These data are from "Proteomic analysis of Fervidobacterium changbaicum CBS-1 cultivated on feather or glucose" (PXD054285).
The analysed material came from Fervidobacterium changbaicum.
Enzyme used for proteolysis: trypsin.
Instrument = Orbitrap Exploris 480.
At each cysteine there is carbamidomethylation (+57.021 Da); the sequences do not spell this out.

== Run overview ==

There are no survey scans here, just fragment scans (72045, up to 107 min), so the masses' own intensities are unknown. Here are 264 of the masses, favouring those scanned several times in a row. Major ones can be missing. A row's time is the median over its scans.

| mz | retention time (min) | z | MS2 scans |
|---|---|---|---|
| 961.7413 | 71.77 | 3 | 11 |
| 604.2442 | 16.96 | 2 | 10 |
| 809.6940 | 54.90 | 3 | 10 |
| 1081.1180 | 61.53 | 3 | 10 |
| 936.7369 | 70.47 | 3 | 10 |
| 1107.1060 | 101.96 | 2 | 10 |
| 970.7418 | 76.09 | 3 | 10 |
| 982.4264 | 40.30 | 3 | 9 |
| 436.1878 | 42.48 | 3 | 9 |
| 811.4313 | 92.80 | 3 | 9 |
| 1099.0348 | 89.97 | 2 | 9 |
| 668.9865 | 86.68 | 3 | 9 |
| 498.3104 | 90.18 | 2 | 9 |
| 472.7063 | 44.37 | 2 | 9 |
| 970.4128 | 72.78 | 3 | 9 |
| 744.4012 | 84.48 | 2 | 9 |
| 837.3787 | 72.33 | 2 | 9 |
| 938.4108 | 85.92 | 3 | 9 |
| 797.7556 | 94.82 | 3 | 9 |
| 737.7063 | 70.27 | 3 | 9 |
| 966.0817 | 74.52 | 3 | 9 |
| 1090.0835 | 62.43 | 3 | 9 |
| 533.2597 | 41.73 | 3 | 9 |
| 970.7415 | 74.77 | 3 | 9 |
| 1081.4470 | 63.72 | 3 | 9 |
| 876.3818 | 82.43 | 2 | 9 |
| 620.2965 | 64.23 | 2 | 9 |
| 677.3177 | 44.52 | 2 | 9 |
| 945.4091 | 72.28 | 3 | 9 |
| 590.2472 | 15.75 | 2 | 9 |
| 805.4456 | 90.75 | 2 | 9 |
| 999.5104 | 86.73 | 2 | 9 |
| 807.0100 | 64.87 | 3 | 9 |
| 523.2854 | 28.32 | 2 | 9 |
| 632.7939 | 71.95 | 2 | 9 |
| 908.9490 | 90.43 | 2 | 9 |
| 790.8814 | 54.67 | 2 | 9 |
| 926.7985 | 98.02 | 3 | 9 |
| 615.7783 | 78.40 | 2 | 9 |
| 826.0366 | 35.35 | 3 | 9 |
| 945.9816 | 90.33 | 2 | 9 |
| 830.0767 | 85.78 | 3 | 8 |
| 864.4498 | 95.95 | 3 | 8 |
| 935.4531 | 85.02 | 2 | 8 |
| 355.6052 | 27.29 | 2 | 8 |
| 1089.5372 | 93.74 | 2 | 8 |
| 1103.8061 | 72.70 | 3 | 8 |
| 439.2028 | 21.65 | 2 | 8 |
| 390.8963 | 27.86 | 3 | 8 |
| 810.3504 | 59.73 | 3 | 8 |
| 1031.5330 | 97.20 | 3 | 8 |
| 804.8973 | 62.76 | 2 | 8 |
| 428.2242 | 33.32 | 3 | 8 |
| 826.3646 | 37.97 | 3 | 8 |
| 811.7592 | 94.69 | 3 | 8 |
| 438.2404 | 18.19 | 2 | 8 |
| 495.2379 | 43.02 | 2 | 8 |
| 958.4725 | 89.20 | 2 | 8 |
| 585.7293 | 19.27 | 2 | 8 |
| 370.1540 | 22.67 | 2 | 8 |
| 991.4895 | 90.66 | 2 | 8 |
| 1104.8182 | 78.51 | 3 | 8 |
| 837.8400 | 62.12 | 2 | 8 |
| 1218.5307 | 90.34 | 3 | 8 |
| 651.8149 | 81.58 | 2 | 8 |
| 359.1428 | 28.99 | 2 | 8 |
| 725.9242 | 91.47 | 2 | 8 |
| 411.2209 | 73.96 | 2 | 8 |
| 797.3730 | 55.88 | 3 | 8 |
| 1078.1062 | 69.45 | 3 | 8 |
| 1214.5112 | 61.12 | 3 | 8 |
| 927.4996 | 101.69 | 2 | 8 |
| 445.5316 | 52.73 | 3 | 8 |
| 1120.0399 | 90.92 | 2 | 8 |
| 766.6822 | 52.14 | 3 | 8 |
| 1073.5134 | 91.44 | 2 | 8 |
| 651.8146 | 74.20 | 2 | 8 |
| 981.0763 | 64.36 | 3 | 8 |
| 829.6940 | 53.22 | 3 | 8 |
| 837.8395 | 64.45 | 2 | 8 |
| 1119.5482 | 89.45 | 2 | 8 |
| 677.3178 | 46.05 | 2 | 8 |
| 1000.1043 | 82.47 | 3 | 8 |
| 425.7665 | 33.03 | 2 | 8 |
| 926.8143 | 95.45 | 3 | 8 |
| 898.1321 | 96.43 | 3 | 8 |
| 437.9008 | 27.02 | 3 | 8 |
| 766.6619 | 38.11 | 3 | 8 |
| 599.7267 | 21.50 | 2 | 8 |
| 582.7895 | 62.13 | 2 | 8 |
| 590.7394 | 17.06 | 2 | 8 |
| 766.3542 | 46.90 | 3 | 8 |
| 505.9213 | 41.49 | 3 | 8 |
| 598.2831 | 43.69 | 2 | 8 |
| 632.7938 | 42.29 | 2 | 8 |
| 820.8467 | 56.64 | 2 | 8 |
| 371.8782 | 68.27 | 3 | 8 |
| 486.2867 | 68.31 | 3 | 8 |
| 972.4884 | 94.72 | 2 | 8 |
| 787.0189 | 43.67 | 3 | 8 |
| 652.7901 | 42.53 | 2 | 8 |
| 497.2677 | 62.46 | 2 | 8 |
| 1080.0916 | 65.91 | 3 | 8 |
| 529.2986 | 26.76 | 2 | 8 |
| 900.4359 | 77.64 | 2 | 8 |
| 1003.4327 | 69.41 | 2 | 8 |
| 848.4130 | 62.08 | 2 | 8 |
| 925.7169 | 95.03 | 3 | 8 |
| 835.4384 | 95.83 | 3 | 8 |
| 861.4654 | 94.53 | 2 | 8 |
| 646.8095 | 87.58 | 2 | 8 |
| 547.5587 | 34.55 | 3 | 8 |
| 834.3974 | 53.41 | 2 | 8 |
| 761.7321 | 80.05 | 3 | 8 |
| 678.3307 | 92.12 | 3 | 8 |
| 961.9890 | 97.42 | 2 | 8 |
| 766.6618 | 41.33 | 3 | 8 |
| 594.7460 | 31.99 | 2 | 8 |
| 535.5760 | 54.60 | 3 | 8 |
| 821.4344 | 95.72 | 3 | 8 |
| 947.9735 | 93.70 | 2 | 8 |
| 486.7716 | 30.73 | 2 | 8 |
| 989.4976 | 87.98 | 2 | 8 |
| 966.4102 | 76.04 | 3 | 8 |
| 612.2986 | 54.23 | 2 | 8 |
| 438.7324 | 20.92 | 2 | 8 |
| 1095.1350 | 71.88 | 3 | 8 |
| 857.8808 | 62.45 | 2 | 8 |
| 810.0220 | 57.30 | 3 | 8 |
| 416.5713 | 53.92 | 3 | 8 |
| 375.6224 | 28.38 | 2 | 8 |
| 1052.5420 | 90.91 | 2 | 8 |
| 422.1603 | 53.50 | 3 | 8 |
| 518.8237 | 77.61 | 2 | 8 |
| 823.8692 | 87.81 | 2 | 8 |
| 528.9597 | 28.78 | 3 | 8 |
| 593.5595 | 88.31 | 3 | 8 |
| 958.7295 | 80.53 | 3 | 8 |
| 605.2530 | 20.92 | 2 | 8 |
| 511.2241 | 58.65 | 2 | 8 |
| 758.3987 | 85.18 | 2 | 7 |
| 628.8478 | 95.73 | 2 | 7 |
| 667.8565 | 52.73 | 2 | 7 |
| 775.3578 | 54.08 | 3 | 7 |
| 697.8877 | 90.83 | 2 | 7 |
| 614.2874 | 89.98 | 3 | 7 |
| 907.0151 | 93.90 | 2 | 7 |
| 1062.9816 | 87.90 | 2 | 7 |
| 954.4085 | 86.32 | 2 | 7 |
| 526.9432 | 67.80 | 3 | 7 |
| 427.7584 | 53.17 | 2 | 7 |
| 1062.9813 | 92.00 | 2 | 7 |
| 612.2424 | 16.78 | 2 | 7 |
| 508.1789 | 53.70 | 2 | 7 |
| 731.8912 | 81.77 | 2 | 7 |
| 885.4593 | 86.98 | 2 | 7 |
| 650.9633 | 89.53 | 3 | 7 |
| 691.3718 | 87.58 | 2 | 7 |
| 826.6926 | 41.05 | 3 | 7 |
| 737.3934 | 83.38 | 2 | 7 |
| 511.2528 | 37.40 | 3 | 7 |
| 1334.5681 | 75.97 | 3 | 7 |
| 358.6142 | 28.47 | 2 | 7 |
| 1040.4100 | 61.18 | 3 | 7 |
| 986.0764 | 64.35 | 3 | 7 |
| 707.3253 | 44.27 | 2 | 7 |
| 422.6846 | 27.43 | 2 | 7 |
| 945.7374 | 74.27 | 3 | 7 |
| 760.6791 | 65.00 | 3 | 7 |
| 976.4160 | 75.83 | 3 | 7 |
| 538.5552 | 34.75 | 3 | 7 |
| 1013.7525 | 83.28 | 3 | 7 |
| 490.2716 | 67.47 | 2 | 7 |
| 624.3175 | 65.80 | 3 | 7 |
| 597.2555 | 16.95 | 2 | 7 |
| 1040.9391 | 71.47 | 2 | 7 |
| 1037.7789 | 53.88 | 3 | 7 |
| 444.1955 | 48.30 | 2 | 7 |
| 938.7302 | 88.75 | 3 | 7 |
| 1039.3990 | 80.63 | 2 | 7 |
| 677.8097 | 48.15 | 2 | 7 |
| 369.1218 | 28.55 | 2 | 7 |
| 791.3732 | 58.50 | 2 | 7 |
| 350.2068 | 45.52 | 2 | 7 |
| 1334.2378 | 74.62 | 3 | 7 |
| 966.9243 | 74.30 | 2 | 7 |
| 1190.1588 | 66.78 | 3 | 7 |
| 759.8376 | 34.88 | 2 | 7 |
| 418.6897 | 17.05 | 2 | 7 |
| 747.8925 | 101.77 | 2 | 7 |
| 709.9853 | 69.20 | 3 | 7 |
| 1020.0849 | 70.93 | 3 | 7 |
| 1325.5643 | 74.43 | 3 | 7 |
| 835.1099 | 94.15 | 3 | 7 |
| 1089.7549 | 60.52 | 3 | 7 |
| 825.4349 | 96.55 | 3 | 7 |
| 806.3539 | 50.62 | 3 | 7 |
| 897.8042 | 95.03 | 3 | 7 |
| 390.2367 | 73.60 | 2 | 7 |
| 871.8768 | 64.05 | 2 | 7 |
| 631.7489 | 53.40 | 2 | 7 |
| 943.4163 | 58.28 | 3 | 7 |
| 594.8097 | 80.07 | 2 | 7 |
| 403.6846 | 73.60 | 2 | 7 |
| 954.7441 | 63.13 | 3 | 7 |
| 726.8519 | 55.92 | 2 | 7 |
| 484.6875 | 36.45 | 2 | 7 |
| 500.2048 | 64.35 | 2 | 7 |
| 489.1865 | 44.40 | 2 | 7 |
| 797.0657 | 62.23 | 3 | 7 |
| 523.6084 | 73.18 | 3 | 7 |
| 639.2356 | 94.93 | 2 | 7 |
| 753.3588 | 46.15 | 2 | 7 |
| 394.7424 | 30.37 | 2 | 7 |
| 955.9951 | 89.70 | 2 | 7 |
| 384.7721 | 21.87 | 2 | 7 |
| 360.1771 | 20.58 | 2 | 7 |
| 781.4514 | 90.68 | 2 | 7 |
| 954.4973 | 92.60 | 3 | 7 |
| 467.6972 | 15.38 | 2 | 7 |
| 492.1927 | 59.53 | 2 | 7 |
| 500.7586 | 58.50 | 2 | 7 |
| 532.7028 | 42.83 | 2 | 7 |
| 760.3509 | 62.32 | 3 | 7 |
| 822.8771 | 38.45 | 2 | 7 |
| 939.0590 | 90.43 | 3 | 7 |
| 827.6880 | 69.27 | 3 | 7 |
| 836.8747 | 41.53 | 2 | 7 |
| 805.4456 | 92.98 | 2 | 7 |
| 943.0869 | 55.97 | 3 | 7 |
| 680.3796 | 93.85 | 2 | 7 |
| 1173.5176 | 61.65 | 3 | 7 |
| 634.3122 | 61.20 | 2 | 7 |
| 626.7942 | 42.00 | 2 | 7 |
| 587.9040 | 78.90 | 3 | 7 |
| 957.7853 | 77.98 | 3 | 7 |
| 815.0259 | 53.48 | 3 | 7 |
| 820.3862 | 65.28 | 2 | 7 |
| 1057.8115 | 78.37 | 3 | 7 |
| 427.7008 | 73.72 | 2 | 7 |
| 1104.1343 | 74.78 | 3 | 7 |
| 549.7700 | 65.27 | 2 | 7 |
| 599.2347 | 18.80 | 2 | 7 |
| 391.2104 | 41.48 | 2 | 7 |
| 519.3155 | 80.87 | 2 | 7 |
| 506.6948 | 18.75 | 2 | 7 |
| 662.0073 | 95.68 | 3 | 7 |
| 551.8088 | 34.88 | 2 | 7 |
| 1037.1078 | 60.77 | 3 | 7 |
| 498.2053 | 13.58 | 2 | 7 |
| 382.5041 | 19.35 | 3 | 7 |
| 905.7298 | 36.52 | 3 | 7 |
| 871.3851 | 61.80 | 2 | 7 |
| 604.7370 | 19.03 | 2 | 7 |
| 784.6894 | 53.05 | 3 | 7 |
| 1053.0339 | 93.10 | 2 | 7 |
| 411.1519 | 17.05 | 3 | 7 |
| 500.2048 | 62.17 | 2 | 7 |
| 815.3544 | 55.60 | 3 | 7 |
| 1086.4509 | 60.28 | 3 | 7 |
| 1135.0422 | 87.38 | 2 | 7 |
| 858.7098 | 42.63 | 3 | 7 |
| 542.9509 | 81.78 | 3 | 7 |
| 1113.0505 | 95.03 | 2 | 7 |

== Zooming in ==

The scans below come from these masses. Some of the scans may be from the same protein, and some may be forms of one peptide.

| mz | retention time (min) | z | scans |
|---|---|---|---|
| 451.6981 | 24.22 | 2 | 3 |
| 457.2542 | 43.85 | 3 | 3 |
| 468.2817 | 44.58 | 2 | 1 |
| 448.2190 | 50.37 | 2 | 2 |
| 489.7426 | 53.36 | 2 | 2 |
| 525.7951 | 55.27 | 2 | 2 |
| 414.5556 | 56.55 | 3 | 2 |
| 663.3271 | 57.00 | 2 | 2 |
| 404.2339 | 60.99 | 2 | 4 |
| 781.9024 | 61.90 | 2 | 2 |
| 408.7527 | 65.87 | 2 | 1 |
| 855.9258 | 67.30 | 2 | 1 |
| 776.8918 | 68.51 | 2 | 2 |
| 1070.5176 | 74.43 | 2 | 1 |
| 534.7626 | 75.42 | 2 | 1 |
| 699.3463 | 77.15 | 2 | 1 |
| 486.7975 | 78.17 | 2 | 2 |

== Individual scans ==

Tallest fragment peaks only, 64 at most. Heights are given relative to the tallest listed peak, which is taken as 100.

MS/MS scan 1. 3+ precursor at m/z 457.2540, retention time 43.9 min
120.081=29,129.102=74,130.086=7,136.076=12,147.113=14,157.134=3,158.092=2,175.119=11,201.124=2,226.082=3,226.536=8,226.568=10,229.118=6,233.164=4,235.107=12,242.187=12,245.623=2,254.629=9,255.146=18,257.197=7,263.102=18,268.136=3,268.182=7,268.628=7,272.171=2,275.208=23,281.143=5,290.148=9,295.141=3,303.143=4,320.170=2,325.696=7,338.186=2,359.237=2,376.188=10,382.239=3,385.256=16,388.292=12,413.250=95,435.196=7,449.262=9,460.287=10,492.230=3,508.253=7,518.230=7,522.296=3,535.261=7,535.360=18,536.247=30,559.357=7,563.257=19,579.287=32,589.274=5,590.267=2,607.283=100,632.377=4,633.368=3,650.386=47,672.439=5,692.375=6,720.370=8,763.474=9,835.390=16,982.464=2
Proposed peptide: YRDTAIDFLKK (very high)
Source protein: Sugar ABC transporter substrate-binding protein (CBS1_03595, A0ABX5QR18)
Fragment matches: 120.081 [imm F], 129.102 [y1-H2O], 130.086 [y1-NH3], 136.076 [imm Y], 147.113 [y1], 201.124 [ID-CO internal], 229.118 [ID internal], 235.107 [DF-CO internal], 242.187 [LK internal], 257.197 [y2-H2O], 263.102 [DF internal], 268.182 [y4^2], 268.628 [b4^2], 275.208 [y2], 295.141 [b5-H2O^2], 303.143 [b2-NH3], 320.170 [b2], 325.696 [y5^2], 376.188 [IDF internal], 382.239 [y6^2], 388.292 [y3], 435.196 [b3], 508.253 [a4], 518.230 [b4-H2O], 535.360 [y4], 536.247 [b4], 579.287 [a5], 589.274 [b5-H2O], 607.283 [b5], 632.377 [y5-H2O], 633.368 [y5-NH3], 650.386 [y5], 692.375 [a6], 720.370 [b6], 763.474 [y6], 835.390 [b7], 982.464 [b8]

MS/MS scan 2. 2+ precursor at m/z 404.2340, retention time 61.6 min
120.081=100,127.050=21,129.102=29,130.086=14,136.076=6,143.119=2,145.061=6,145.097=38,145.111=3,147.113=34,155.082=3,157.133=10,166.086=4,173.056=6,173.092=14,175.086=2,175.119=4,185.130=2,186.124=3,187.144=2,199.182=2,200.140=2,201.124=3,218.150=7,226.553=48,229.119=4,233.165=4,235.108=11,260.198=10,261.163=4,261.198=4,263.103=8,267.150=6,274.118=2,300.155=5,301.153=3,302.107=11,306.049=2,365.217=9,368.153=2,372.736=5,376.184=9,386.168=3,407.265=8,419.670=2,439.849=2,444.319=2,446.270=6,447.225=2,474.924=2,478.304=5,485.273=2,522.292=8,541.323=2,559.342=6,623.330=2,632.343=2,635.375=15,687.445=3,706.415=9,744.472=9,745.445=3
Proposed peptide: TAIDFLK (very high)
Source protein: Sugar ABC transporter substrate-binding protein (CBS1_03595, A0ABX5QR18)
Fragment matches: 120.081 [imm F], 129.102 [y1-H2O], 130.086 [y1-NH3], 145.097 [a2], 147.113 [y1], 155.082 [b2-H2O], 157.133 [AI-CO internal], 173.092 [b2], 185.130 [AI internal], 201.124 [ID-CO internal], 229.119 [ID internal], 235.108 [DF-CO internal], 260.198 [y2], 263.103 [DF internal], 300.155 [AID internal], 376.184 [IDF internal], 407.265 [y3], 447.225 [AIDF internal], 522.292 [y4], 635.375 [y5], 706.415 [y6]

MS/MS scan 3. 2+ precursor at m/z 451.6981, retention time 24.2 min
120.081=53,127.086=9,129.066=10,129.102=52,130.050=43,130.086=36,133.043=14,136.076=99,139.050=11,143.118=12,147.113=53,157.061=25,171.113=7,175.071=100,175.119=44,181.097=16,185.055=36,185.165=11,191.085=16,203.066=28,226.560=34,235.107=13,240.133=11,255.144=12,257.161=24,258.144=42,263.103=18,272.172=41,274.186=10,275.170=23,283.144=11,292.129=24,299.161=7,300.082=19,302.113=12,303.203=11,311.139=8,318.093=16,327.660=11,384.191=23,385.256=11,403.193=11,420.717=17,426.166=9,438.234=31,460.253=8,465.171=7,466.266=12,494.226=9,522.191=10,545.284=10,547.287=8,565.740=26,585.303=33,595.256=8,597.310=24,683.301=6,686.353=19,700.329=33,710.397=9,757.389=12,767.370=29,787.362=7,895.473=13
Proposed peptide: DSDFYQK (very high)
Source protein: Sugar ABC transporter substrate-binding protein (CBS1_03595, A0ABX5QR18)
Fragment matches: 120.081 [imm F], 129.102 [y1-H2O], 130.086 [y1-NH3], 136.076 [imm Y], 147.113 [y1], 175.071 [a2], 185.055 [b2-H2O], 203.066 [b2], 235.107 [DF-CO internal], 257.161 [y2-H2O], 258.144 [y2-NH3], 263.103 [DF internal], 275.170 [y2], 283.144 [FY-CO internal], 292.129 [YQ internal], 300.082 [b3-H2O], 311.139 [FY internal], 318.093 [b3], 426.166 [DFY internal], 438.234 [y3], 585.303 [y4], 683.301 [y5-NH3], 700.329 [y5], 787.362 [y6]
Further peaks fit a co-eluting peptide: VCPTNAIHGEVR, charge 3, m/z 451.56; its peaks: 175.119 [y1], 274.186 [y2], 460.253 [y4], 597.310 [y5], 710.397 [y6], 895.473 [y8]

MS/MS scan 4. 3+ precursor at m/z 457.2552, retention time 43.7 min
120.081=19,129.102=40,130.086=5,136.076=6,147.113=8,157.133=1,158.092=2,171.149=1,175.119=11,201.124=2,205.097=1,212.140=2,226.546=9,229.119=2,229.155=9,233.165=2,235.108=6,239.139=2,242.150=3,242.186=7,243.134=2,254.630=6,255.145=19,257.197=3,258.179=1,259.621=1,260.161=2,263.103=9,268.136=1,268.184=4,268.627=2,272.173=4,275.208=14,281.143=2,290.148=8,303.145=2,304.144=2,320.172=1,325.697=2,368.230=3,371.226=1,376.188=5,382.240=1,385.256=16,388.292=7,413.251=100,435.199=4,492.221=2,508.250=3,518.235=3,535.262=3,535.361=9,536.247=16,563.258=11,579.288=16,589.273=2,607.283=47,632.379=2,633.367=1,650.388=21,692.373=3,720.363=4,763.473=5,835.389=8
The same precursor as scan 1 and at about the same time. The peaks in common include scan 1's y2, y3, y4, y4^2, y5, y5^2, y6 and y6^2.
Proposed peptide: YRDTAIDFLKK (very high)
Source protein: Sugar ABC transporter substrate-binding protein (CBS1_03595, A0ABX5QR18)
Fragment matches: 120.081 [imm F], 129.102 [y1-H2O], 130.086 [y1-NH3], 136.076 [imm Y], 147.113 [y1], 257.197 [y2-H2O], 258.179 [y2-NH3], 259.621 [b4-H2O^2], 268.184 [y4^2], 268.627 [b4^2], 275.208 [y2], 303.145 [b2-NH3], 304.144 [b5^2], 320.172 [b2], 325.697 [y5^2], 376.188 [IDF internal], 382.240 [y6^2], 388.292 [y3], 435.199 [b3], 508.250 [a4], 518.235 [b4-H2O], 535.361 [y4], 536.247 [b4], 579.288 [a5], 589.273 [b5-H2O], 607.283 [b5], 632.379 [y5-H2O], 633.367 [y5-NH3], 650.388 [y5], 692.373 [a6], 720.363 [b6], 763.473 [y6], 835.389 [b7]

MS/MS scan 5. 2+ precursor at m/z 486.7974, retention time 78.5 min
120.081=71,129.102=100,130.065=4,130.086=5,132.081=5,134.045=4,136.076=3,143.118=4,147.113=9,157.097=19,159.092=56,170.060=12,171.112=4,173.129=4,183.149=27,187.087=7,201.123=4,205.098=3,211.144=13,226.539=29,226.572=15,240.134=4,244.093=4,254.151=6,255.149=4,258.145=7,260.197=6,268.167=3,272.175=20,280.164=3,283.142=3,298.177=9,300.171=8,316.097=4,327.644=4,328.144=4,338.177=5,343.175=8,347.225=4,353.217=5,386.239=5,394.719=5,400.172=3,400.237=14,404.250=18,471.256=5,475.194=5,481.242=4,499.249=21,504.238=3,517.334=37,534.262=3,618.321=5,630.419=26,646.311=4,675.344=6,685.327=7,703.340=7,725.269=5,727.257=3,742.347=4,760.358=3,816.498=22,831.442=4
Proposed peptide: GVWIIGSIK (very high)
Source protein: Sugar ABC transporter substrate-binding protein (CBS1_03595, A0ABX5QR18)
Fragment matches: 129.102 [a2], 130.086 [y1-NH3], 143.118 [IG-CO internal], 147.113 [y1], 157.097 [b2], 159.092 [imm W], 171.112 [IG internal], 173.129 [SI-CO internal], 201.123 [SI internal], 240.134 [IGS-H2O internal], 258.145 [IGS internal], 260.197 [y2], 272.175 [WI-CO internal], 300.171 [WI internal], 343.175 [b3], 347.225 [y3], 386.239 [y4-H2O], 400.237 [y7-NH3^2], 404.250 [y4], 517.334 [y5], 630.419 [y6], 816.498 [y7]

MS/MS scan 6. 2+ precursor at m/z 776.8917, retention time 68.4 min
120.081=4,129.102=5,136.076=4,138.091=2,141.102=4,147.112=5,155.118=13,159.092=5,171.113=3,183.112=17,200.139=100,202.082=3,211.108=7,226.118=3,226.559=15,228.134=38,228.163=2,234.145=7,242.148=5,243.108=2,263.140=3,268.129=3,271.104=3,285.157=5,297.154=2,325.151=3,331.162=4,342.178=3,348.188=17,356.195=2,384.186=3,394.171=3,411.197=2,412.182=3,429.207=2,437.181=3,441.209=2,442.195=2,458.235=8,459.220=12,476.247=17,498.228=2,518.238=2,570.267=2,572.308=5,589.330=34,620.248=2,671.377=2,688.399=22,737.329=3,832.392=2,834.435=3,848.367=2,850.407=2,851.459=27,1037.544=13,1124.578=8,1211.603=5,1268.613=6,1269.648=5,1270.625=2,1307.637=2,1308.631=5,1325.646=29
Proposed peptide: NLGGSSWYVLQNSK (very high)
Source protein: Sugar ABC transporter substrate-binding protein (CBS1_03595, A0ABX5QR18)
Fragment matches: 129.102 [y1-H2O], 136.076 [imm Y], 147.112 [y1], 159.092 [imm W], 171.113 [LG internal], 200.139 [a2], 202.082 [NS internal], 211.108 [b2-NH3], 228.134 [b2], 234.145 [y2], 242.148 [LQ internal], 243.108 [QN internal], 263.140 [YV internal], 268.129 [b3-NH3], 285.157 [b3], 325.151 [b4-NH3], 331.162 [y3-NH3], 342.178 [b4], 348.188 [y3], 356.195 [LQN internal], 411.197 [b5-H2O], 412.182 [b5-NH3], 429.207 [b5], 437.181 [SWY internal], 458.235 [y4-H2O], 459.220 [y4-NH3], 476.247 [y4], 498.228 [b6-H2O], 572.308 [y5-NH3], 589.330 [y5], 671.377 [y6-NH3], 688.399 [y6], 834.435 [y7-NH3], 848.367 [b8-NH3], 851.459 [y7], 1037.544 [y8], 1124.578 [y9], 1211.603 [y10], 1268.613 [y11], 1307.637 [y12-H2O], 1308.631 [y12-NH3], 1325.646 [y12]

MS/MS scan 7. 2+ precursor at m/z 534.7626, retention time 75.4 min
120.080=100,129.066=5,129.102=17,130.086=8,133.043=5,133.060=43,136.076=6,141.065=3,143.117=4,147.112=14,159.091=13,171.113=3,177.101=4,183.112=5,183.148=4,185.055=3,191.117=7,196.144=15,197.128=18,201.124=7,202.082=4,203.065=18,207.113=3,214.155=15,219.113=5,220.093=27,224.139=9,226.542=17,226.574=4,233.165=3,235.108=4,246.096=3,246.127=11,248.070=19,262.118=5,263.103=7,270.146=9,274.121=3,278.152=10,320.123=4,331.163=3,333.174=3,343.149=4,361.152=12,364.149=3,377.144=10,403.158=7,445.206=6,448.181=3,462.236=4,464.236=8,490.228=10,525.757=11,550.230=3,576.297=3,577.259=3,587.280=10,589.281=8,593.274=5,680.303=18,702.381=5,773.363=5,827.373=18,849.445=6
Proposed peptide: QLFSEWMK (very high)
Source protein: Sugar ABC transporter substrate-binding protein (CBS1_03595, A0ABX5QR18)
Fragment matches: 120.080 [imm F], 129.102 [y1-H2O], 130.086 [y1-NH3], 147.112 [y1], 159.091 [imm W], 214.155 [a2], 224.139 [b2-H2O], 278.152 [y2], 364.149 [FSE internal], 403.158 [SEW internal], 464.236 [y3], 525.757 [parent-H2O^2], 550.230 [FSEW internal], 587.280 [b5-H2O], 593.274 [y4], 680.303 [y5], 773.363 [b6-H2O], 827.373 [y6]

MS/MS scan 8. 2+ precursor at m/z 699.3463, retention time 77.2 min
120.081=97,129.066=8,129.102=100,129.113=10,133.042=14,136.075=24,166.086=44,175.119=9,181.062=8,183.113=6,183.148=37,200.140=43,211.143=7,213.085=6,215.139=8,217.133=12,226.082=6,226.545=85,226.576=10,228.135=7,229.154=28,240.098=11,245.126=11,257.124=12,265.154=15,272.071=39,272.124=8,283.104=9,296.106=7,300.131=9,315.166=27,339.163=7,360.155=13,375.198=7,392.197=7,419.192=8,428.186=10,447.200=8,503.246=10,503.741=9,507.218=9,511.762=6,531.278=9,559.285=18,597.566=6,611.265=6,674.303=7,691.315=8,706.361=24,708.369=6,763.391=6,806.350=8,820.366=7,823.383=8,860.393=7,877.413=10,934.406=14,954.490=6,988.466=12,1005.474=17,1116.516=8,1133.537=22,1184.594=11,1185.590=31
Proposed peptide: AKDPFFGNQQVF (very high)
Source protein: Sugar ABC transporter substrate-binding protein (CBS1_03595, A0ABX5QR18)
Fragment matches: 120.081 [imm F], 166.086 [y1], 183.113 [b2-NH3], 200.140 [b2], 265.154 [y2], 300.131 [GNQ internal], 315.166 [b3], 360.155 [DPF internal], 392.197 [PFF internal], 428.186 [GNQQ internal], 447.200 [FGNQ internal], 503.246 [b9^2], 559.285 [b5], 691.315 [PFFGNQ internal], 706.361 [b6], 763.391 [b7], 860.393 [b8-NH3], 877.413 [b8], 988.466 [b9-NH3], 1005.474 [b9], 1116.516 [b10-NH3], 1133.537 [b10]

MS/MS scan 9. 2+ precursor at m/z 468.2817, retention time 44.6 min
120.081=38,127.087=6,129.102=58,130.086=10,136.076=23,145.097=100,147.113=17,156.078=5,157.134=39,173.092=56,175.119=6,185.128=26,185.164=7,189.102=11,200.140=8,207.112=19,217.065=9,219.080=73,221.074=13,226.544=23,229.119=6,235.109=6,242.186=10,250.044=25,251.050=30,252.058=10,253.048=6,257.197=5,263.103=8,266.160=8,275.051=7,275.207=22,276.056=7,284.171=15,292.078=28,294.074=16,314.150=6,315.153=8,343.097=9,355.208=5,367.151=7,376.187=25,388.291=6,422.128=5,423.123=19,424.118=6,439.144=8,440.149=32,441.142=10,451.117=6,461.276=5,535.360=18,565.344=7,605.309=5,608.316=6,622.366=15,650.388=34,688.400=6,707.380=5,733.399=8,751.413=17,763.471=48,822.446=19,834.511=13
Against scan 2, the neutral mass is about 128.10 Da heavier. The peaks in common include scan 2's b2 and y1. Moved by the same mass: that scan's y2 to 388.291 (y3 here), y3 to 535.360 (y4 here), y4 to 650.388 (y5 here), y5 to 763.471 (y6 here), y6 to 834.511 (y7 here).
Proposed peptide: TAIDFLKK (very high)
Source protein: Sugar ABC transporter substrate-binding protein (CBS1_03595, A0ABX5QR18)
Fragment matches: 120.081 [imm F], 129.102 [y1-H2O], 130.086 [y1-NH3], 145.097 [a2], 147.113 [y1], 173.092 [b2], 257.197 [y2-H2O], 275.207 [y2], 376.187 [IDF internal], 388.291 [y3], 535.360 [y4], 650.388 [y5], 763.471 [y6], 834.511 [y7]

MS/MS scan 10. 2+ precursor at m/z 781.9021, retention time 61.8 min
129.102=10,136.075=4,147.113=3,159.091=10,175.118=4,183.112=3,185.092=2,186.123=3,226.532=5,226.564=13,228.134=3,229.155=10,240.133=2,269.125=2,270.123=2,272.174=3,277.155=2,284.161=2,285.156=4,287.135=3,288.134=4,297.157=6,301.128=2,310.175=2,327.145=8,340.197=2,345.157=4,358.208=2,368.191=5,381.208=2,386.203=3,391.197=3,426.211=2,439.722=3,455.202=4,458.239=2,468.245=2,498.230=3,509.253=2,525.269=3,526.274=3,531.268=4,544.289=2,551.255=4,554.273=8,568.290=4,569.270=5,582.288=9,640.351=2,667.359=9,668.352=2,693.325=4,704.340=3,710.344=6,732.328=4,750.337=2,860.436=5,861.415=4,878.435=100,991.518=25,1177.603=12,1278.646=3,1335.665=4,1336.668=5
Proposed peptide: GAVGTWLPAQGGSAYK (very high)
Source protein: Sugar ABC transporter substrate-binding protein (CBS1_03595, A0ABX5QR18)
Fragment matches: 129.102 [y1-H2O], 136.075 [imm Y], 147.113 [y1], 159.091 [imm W], 228.134 [b3], 270.123 [TW-H2O internal], 285.156 [b4], 288.134 [TW internal], 297.157 [PAQ internal], 310.175 [y2], 327.145 [GTW-H2O internal], 345.157 [GTW internal], 358.208 [a5], 368.191 [b5-H2O], 386.203 [b5], 391.197 [y8^2], 439.722 [y9^2], 458.239 [GTWL internal], 468.245 [y4], 498.230 [PAQGGS internal], 525.269 [y5], 554.273 [b6-H2O], 582.288 [y6], 667.359 [b7-H2O], 693.325 [y7-NH3], 710.344 [y7], 861.415 [y9-NH3], 878.435 [y9], 991.518 [y10], 1177.603 [y11], 1278.646 [y12], 1335.665 [y13], 1336.668 [y13 isotope]

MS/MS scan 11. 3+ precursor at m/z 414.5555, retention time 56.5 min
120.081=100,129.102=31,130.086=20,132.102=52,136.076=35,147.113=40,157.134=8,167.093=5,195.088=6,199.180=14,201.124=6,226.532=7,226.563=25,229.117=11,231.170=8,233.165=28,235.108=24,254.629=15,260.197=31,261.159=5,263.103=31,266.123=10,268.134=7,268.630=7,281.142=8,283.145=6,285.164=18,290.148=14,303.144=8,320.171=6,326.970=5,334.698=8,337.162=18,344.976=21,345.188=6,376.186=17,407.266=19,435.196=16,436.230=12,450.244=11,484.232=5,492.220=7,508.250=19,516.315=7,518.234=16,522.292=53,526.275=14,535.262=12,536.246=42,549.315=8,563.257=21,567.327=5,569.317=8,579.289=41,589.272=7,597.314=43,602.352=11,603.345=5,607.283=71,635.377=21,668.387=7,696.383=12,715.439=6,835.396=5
Against scan 1, this peptide measures about 128.10 Da lighter. The peaks in common include scan 1's b2, b3, b4, b5, b7 and y1. Moved by the same mass: scan 1's y3 to 260.197 (y2 here), y4 to 407.266 (y3 here), y5 to 522.292 (y4 here), y6 to 635.377 (y5 here).
Proposed peptide: YRDTAIDFLK (very high)
Source protein: Sugar ABC transporter substrate-binding protein (CBS1_03595, A0ABX5QR18)
Fragment matches: 120.081 [imm F], 129.102 [y1-H2O], 130.086 [y1-NH3], 136.076 [imm Y], 147.113 [y1], 201.124 [ID-CO internal], 229.117 [ID internal], 233.165 [FL-CO internal], 235.108 [DF-CO internal], 260.197 [y2], 261.159 [FL internal], 263.103 [DF internal], 303.144 [b2-NH3], 320.171 [b2], 376.186 [IDF internal], 407.266 [y3], 435.196 [b3], 508.250 [a4], 518.234 [b4-H2O], 522.292 [y4], 536.246 [b4], 579.289 [a5], 589.272 [b5-H2O], 607.283 [b5], 635.377 [y5], 835.396 [b7]

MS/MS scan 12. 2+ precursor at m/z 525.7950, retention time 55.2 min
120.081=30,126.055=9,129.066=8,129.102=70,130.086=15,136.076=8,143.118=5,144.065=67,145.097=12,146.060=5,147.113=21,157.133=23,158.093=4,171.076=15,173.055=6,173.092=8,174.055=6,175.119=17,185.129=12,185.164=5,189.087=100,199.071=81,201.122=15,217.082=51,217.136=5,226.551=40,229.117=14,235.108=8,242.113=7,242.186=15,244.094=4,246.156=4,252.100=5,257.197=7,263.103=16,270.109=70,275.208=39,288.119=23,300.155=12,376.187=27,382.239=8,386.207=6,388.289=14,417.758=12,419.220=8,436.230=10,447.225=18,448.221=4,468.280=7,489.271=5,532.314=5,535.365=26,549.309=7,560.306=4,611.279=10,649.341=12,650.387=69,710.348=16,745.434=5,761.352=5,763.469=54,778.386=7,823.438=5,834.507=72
Relative to scan 9, this peptide measures about 115.03 Da heavier. The peaks in common include scan 9's y1, y2, y3, y4, y5, y6 and y7. Shifted by that mass: scan 9's b2 to 288.119 (b3 here).
Proposed peptide: DTAIDFLKK (very high)
Source protein: Sugar ABC transporter substrate-binding protein (CBS1_03595, A0ABX5QR18)
Fragment matches: 120.081 [imm F], 129.102 [y1-H2O], 130.086 [y1-NH3], 145.097 [TA-CO internal], 147.113 [y1], 157.133 [AI-CO internal], 173.092 [TA internal], 185.129 [AI internal], 189.087 [a2], 199.071 [b2-H2O], 201.122 [ID-CO internal], 217.082 [b2], 229.117 [ID internal], 235.108 [DF-CO internal], 242.186 [LK internal], 257.197 [y2-H2O], 263.103 [DF internal], 270.109 [b3-H2O], 275.208 [y2], 288.119 [b3], 300.155 [AID internal], 376.187 [IDF internal], 382.239 [y6^2], 388.289 [y3], 417.758 [y7^2], 447.225 [AIDF internal], 468.280 [y8^2], 489.271 [IDFL internal], 535.365 [y4], 650.387 [y5], 763.469 [y6], 834.507 [y7]

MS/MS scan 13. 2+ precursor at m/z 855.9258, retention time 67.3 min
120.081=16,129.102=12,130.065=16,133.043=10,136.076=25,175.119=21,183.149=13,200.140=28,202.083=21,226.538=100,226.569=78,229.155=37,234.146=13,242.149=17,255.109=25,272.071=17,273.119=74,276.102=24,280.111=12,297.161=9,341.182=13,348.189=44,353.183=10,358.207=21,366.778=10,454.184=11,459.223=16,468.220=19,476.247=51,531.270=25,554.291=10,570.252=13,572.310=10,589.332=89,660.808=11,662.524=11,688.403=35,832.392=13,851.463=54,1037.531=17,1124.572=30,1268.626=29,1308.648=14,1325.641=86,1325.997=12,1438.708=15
Relative to scan 6, this peptide measures about 158.07 Da heavier. The peaks in common include scan 6's y4, y5, y6, y7, y8, y9, y11 and y12.
Proposed peptide: ASNLGGSSWYVLQNSK (very high)
Source protein: Sugar ABC transporter substrate-binding protein (CBS1_03595, A0ABX5QR18)
Fragment matches: 129.102 [y1-H2O], 136.076 [imm Y], 202.083 [SN internal], 234.146 [y2], 242.149 [LQ internal], 255.109 [b3-H2O], 273.119 [b3], 348.189 [y3], 459.223 [y4-NH3], 476.247 [y4], 570.252 [b7-NH3], 572.310 [y5-NH3], 589.332 [y5], 688.403 [y6], 851.463 [y7], 1037.531 [y8], 1124.572 [y9], 1268.626 [y11], 1325.641 [y12]

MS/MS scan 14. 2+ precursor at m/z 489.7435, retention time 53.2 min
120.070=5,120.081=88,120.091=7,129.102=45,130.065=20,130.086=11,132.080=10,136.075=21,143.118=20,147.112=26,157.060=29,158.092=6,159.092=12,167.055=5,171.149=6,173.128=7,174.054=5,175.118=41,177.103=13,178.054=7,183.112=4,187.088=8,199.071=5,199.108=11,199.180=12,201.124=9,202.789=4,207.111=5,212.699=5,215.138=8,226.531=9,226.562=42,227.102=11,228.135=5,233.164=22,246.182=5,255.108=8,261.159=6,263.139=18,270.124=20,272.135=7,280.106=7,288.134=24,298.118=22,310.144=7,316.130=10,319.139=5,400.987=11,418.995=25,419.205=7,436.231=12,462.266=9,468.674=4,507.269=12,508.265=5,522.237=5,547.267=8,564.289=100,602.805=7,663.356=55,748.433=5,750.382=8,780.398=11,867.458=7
Proposed peptide: EWVGAFNR (very high)
Source protein: Sugar ABC transporter substrate-binding protein (CBS1_03595, A0ABX5QR18)
Fragment matches: 120.081 [imm F], 158.092 [y1-NH3], 159.092 [imm W], 175.118 [y1], 228.135 [VGA internal], 272.135 [y2-NH3], 288.134 [a2], 298.118 [b2-H2O], 316.130 [b2], 419.205 [y3-NH3], 436.231 [y3], 507.269 [y4], 547.267 [y5-NH3], 564.289 [y5], 663.356 [y6]

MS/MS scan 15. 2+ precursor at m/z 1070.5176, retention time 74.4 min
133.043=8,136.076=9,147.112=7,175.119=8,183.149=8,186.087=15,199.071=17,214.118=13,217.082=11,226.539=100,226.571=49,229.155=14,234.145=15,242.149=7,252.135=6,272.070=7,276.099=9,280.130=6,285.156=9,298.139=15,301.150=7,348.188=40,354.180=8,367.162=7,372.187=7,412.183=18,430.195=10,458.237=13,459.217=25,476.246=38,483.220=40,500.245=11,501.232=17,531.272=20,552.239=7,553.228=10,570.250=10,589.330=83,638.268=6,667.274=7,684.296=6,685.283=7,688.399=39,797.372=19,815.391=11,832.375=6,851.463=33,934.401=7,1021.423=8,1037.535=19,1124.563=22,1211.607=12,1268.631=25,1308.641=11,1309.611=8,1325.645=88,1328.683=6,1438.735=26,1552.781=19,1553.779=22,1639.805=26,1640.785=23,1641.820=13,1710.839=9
Against scan 13, the neutral mass is about 429.18 Da heavier. The peaks in common include that scan's y4, y5, y6, y7, y8, y9, y11 and y12.
Proposed peptide: ESVNASNLGGSSWYVLQNSK (very high)
Source protein: Sugar ABC transporter substrate-binding protein (CBS1_03595, A0ABX5QR18)
Fragment matches: 136.076 [imm Y], 147.112 [y1], 186.087 [NA internal], 199.071 [b2-H2O], 214.118 [VN internal], 217.082 [b2], 234.145 [y2], 242.149 [LQ internal], 285.156 [VNA internal], 298.139 [b3-H2O], 301.150 [SVN internal], 348.188 [y3], 372.187 [SVNA internal], 412.183 [b4-H2O], 430.195 [b4], 458.237 [y4-H2O], 459.217 [y4-NH3], 476.246 [y4], 483.220 [b5-H2O], 501.232 [b5], 570.250 [b6-H2O], 589.330 [y5], 684.296 [b7-H2O], 685.283 [b7-NH3], 688.399 [y6], 797.372 [b8-H2O], 815.391 [b8], 851.463 [y7], 1037.535 [y8], 1124.563 [y9], 1211.607 [y10], 1268.631 [y11], 1325.645 [y12], 1438.735 [y13], 1552.781 [y14], 1553.779 [y14 isotope], 1639.805 [y15], 1710.839 [y16]

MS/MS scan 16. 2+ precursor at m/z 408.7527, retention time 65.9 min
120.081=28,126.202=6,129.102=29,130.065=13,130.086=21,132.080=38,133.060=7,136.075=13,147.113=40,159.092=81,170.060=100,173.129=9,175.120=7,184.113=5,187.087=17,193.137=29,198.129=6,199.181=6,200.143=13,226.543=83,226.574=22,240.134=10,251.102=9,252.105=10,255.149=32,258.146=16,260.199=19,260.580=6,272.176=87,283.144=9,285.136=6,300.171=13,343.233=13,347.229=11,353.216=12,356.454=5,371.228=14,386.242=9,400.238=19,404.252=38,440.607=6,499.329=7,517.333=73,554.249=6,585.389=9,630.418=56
Compared with scan 5, this peptide measures about 156.09 Da lighter. Shared peaks include scan 5's y1, y2, y3, y4, y5 and y6.
Proposed peptide: WIIGSIK (very high)
Source protein: Sugar ABC transporter substrate-binding protein (CBS1_03595, A0ABX5QR18)
Fragment matches: 129.102 [y1-H2O], 130.086 [y1-NH3], 147.113 [y1], 159.092 [imm W], 240.134 [IGS-H2O internal], 258.146 [IGS internal], 260.199 [y2], 272.176 [a2], 300.171 [b2], 347.229 [y3], 371.228 [IIGS internal], 386.242 [y4-H2O], 400.238 [parent-NH3^2], 404.252 [y4], 499.329 [y5-H2O], 517.333 [y5], 630.418 [y6]

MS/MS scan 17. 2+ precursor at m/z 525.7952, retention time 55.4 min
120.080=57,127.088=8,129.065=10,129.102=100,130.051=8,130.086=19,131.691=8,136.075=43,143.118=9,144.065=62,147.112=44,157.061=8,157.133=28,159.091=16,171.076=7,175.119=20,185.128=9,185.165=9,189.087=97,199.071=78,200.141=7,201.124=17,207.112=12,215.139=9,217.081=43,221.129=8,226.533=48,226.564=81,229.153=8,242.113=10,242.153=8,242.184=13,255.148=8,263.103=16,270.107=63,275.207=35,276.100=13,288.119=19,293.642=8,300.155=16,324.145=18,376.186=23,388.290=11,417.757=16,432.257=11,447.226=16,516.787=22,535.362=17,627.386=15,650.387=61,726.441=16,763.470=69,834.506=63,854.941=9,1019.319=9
Same precursor as scan 12 and at about the same time. Shared peaks include that scan's y1, y2, y3, y4, y5, y6, y7 and y7^2.
Proposed peptide: DTAIDFLKK (very high)
Source protein: Sugar ABC transporter substrate-binding protein (CBS1_03595, A0ABX5QR18)
Fragment matches: 120.080 [imm F], 129.102 [y1-H2O], 130.086 [y1-NH3], 147.112 [y1], 157.133 [AI-CO internal], 185.128 [AI internal], 189.087 [a2], 199.071 [b2-H2O], 217.081 [b2], 242.184 [LK internal], 263.103 [DF internal], 270.107 [b3-H2O], 275.207 [y2], 288.119 [b3], 300.155 [AID internal], 376.186 [IDF internal], 388.290 [y3], 417.757 [y7^2], 447.226 [AIDF internal], 516.787 [parent-H2O^2], 535.362 [y4], 650.387 [y5], 763.470 [y6], 834.506 [y7]

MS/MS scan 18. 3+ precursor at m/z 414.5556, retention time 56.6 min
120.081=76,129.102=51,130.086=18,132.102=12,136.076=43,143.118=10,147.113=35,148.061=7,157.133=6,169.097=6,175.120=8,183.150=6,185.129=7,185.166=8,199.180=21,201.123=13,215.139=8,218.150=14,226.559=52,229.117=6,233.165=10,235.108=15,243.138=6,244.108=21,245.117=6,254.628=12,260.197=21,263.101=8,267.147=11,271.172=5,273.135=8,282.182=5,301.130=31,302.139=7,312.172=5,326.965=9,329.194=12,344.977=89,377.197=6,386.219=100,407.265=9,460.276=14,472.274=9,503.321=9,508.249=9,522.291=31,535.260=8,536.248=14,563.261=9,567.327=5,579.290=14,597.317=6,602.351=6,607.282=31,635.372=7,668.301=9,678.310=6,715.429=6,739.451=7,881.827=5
The same precursor as scan 11 and at about the same time. The peaks in common include scan 11's b4, b5, y1, y2, y3, y4 and y5.
Proposed peptide: YRDTAIDFLK (very high)
Source protein: Sugar ABC transporter substrate-binding protein (CBS1_03595, A0ABX5QR18)
Fragment matches: 120.081 [imm F], 129.102 [y1-H2O], 130.086 [y1-NH3], 136.076 [imm Y], 147.113 [y1], 260.197 [y2], 407.265 [y3], 508.249 [a4], 522.291 [y4], 536.248 [b4], 579.290 [a5], 607.282 [b5], 635.372 [y5]

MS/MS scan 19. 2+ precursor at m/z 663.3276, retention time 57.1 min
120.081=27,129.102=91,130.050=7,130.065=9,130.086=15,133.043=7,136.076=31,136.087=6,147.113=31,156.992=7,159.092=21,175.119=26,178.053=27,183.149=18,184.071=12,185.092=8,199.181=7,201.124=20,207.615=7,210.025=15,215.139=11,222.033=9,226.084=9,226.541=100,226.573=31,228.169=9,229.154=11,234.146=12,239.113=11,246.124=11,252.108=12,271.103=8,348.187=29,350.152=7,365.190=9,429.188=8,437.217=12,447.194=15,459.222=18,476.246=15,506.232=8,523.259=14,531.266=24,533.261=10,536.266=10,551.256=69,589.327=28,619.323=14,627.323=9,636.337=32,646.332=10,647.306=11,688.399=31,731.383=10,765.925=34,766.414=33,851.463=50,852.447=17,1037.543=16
Relative to scan 6, this peptide measures about 227.13 Da lighter. Recurring here: that scan's y1, y2, y3, y4, y5, y6, y7 and y8.
Proposed peptide: GGSSWYVLQNSK (very high)
Source protein: Sugar ABC transporter substrate-binding protein (CBS1_03595, A0ABX5QR18)
Fragment matches: 129.102 [y1-H2O], 130.086 [y1-NH3], 136.076 [imm Y], 147.113 [y1], 159.092 [imm W], 184.071 [b3-H2O], 234.146 [y2], 271.103 [b4-H2O], 348.187 [y3], 459.222 [y4-NH3], 476.246 [y4], 589.327 [y5], 688.399 [y6], 851.463 [y7], 1037.543 [y8]

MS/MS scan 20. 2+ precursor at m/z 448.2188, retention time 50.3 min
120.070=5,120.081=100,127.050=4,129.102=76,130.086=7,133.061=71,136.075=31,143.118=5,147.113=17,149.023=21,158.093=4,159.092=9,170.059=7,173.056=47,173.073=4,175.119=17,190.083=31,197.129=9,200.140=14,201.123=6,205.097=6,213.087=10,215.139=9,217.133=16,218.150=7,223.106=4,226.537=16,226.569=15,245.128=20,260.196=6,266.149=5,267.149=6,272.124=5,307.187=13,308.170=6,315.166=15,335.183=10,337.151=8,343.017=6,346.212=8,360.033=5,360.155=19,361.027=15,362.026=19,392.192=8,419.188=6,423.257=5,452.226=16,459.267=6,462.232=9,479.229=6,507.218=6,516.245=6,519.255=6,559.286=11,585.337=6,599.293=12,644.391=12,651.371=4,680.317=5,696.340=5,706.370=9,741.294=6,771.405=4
Against scan 8, this peptide measures about 502.26 Da lighter. Recurring here: that scan's b2, b3 and b5.
Proposed peptide: AKDPFFGN (high)
Source protein: Sugar ABC transporter substrate-binding protein (CBS1_03595, A0ABX5QR18)
Fragment matches: 120.081 [imm F], 133.061 [y1], 173.056 [y2-NH3], 190.083 [y2], 200.140 [b2], 315.166 [b3], 337.151 [y3], 360.155 [DPF internal], 559.286 [b5]

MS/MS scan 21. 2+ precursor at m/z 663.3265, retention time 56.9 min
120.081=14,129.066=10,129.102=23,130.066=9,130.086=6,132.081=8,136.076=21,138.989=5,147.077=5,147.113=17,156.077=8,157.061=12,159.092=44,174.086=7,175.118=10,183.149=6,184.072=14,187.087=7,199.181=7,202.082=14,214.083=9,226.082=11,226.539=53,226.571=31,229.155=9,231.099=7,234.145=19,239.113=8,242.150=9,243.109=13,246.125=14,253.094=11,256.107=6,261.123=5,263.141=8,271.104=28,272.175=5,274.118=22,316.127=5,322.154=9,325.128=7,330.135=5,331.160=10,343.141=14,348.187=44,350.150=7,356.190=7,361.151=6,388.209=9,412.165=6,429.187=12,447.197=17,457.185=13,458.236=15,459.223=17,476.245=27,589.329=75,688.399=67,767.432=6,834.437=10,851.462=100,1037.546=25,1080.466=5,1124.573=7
Same precursor as scan 19 and at about the same time. Recurring here: that scan's y1, y2, y3, y4, y5, y6, y7 and y8.
Proposed peptide: GGSSWYVLQNSK (very high)
Source protein: Sugar ABC transporter substrate-binding protein (CBS1_03595, A0ABX5QR18)
Fragment matches: 129.102 [y1-H2O], 130.086 [y1-NH3], 136.076 [imm Y], 147.113 [y1], 159.092 [imm W], 174.086 [a3], 184.072 [b3-H2O], 202.082 [b3], 234.145 [y2], 242.150 [LQ internal], 243.109 [QN internal], 246.125 [SW-CO internal], 256.107 [SW-H2O internal], 263.141 [YV internal], 271.104 [b4-H2O], 274.118 [SW internal], 322.154 [WY-CO internal], 331.160 [y3-NH3], 343.141 [SSW-H2O internal], 348.187 [y3], 350.150 [WY internal], 356.190 [LQN internal], 361.151 [SSW internal], 457.185 [b5-H2O], 458.236 [y4-H2O], 459.223 [y4-NH3], 476.245 [y4], 589.329 [y5], 688.399 [y6], 834.437 [y7-NH3], 851.462 [y7], 1037.546 [y8], 1124.573 [y9]

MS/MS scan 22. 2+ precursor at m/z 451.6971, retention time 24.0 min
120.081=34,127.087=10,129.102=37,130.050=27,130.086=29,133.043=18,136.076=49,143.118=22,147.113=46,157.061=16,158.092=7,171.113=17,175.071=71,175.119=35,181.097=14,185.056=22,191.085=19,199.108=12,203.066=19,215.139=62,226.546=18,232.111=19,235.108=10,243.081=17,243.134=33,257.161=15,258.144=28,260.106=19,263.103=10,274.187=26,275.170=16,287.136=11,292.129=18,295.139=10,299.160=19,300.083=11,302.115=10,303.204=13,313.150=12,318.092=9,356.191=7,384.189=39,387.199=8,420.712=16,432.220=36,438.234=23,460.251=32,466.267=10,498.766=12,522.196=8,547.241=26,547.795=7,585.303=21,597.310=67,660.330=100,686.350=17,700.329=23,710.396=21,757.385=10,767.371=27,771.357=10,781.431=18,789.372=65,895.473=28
Same precursor as scan 3 and at about the same time. Recurring here: that scan's b2, b3, y1, y2, y3, y4 and y5.
Proposed peptide: DSDFYQK (very high)
Source protein: Sugar ABC transporter substrate-binding protein (CBS1_03595, A0ABX5QR18)
Fragment matches: 120.081 [imm F], 129.102 [y1-H2O], 130.086 [y1-NH3], 136.076 [imm Y], 147.113 [y1], 175.071 [a2], 185.056 [b2-H2O], 203.066 [b2], 257.161 [y2-H2O], 258.144 [y2-NH3], 275.170 [y2], 300.083 [b3-H2O], 318.092 [b3], 438.234 [y3], 585.303 [y4], 700.329 [y5]
Further peaks fit a co-eluting peptide: VCPTNAIHGEVR, charge 3, m/z 451.56; its peaks: 175.119 [y1], 260.106 [b2], 274.187 [y2], 460.251 [y4], 597.310 [y5], 710.396 [y6], 781.431 [y7], 895.473 [y8]

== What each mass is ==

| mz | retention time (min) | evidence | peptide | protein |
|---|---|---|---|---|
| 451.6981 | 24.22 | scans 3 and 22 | DSDFYQK | Sugar ABC transporter substrate-binding protein (A0ABX5QR18) |
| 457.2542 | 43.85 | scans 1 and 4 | YRDTAIDFLKK | Sugar ABC transporter substrate-binding protein (A0ABX5QR18) |
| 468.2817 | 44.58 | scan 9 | TAIDFLKK | Sugar ABC transporter substrate-binding protein (A0ABX5QR18) |
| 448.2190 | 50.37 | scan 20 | AKDPFFGN | Sugar ABC transporter substrate-binding protein (A0ABX5QR18) |
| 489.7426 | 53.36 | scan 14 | EWVGAFNR | Sugar ABC transporter substrate-binding protein (A0ABX5QR18) |
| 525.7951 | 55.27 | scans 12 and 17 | DTAIDFLKK | Sugar ABC transporter substrate-binding protein (A0ABX5QR18) |
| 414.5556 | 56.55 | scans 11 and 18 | YRDTAIDFLK | Sugar ABC transporter substrate-binding protein (A0ABX5QR18) |
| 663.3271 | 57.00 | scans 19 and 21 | GGSSWYVLQNSK | Sugar ABC transporter substrate-binding protein (A0ABX5QR18) |
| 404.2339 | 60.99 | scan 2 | TAIDFLK | Sugar ABC transporter substrate-binding protein (A0ABX5QR18) |
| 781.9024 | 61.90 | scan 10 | GAVGTWLPAQGGSAYK | Sugar ABC transporter substrate-binding protein (A0ABX5QR18) |
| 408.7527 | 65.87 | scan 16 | WIIGSIK | Sugar ABC transporter substrate-binding protein (A0ABX5QR18) |
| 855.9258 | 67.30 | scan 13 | ASNLGGSSWYVLQNSK | Sugar ABC transporter substrate-binding protein (A0ABX5QR18) |
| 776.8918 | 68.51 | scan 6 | NLGGSSWYVLQNSK | Sugar ABC transporter substrate-binding protein (A0ABX5QR18) |
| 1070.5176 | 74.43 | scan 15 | ESVNASNLGGSSWYVLQNSK | Sugar ABC transporter substrate-binding protein (A0ABX5QR18) |
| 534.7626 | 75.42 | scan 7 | QLFSEWMK | Sugar ABC transporter substrate-binding protein (A0ABX5QR18) |
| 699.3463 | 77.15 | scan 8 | AKDPFFGNQQVF | Sugar ABC transporter substrate-binding protein (A0ABX5QR18) |
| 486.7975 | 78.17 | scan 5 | GVWIIGSIK | Sugar ABC transporter substrate-binding protein (A0ABX5QR18) |

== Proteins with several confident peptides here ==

- Scans 1, 2, 3, 4, 5, 6, 7, 8, 9, 10, 11, 12, 13, 14, 15, 16, 17, 18, 19, 20, 21 and 22: 17 peptides of Sugar ABC transporter substrate-binding protein (CBS1_03595, A0ABX5QR18). These scans cover residues 244-251, 260-268, 289-319, 324-330 and 336-371 of its 419 residues.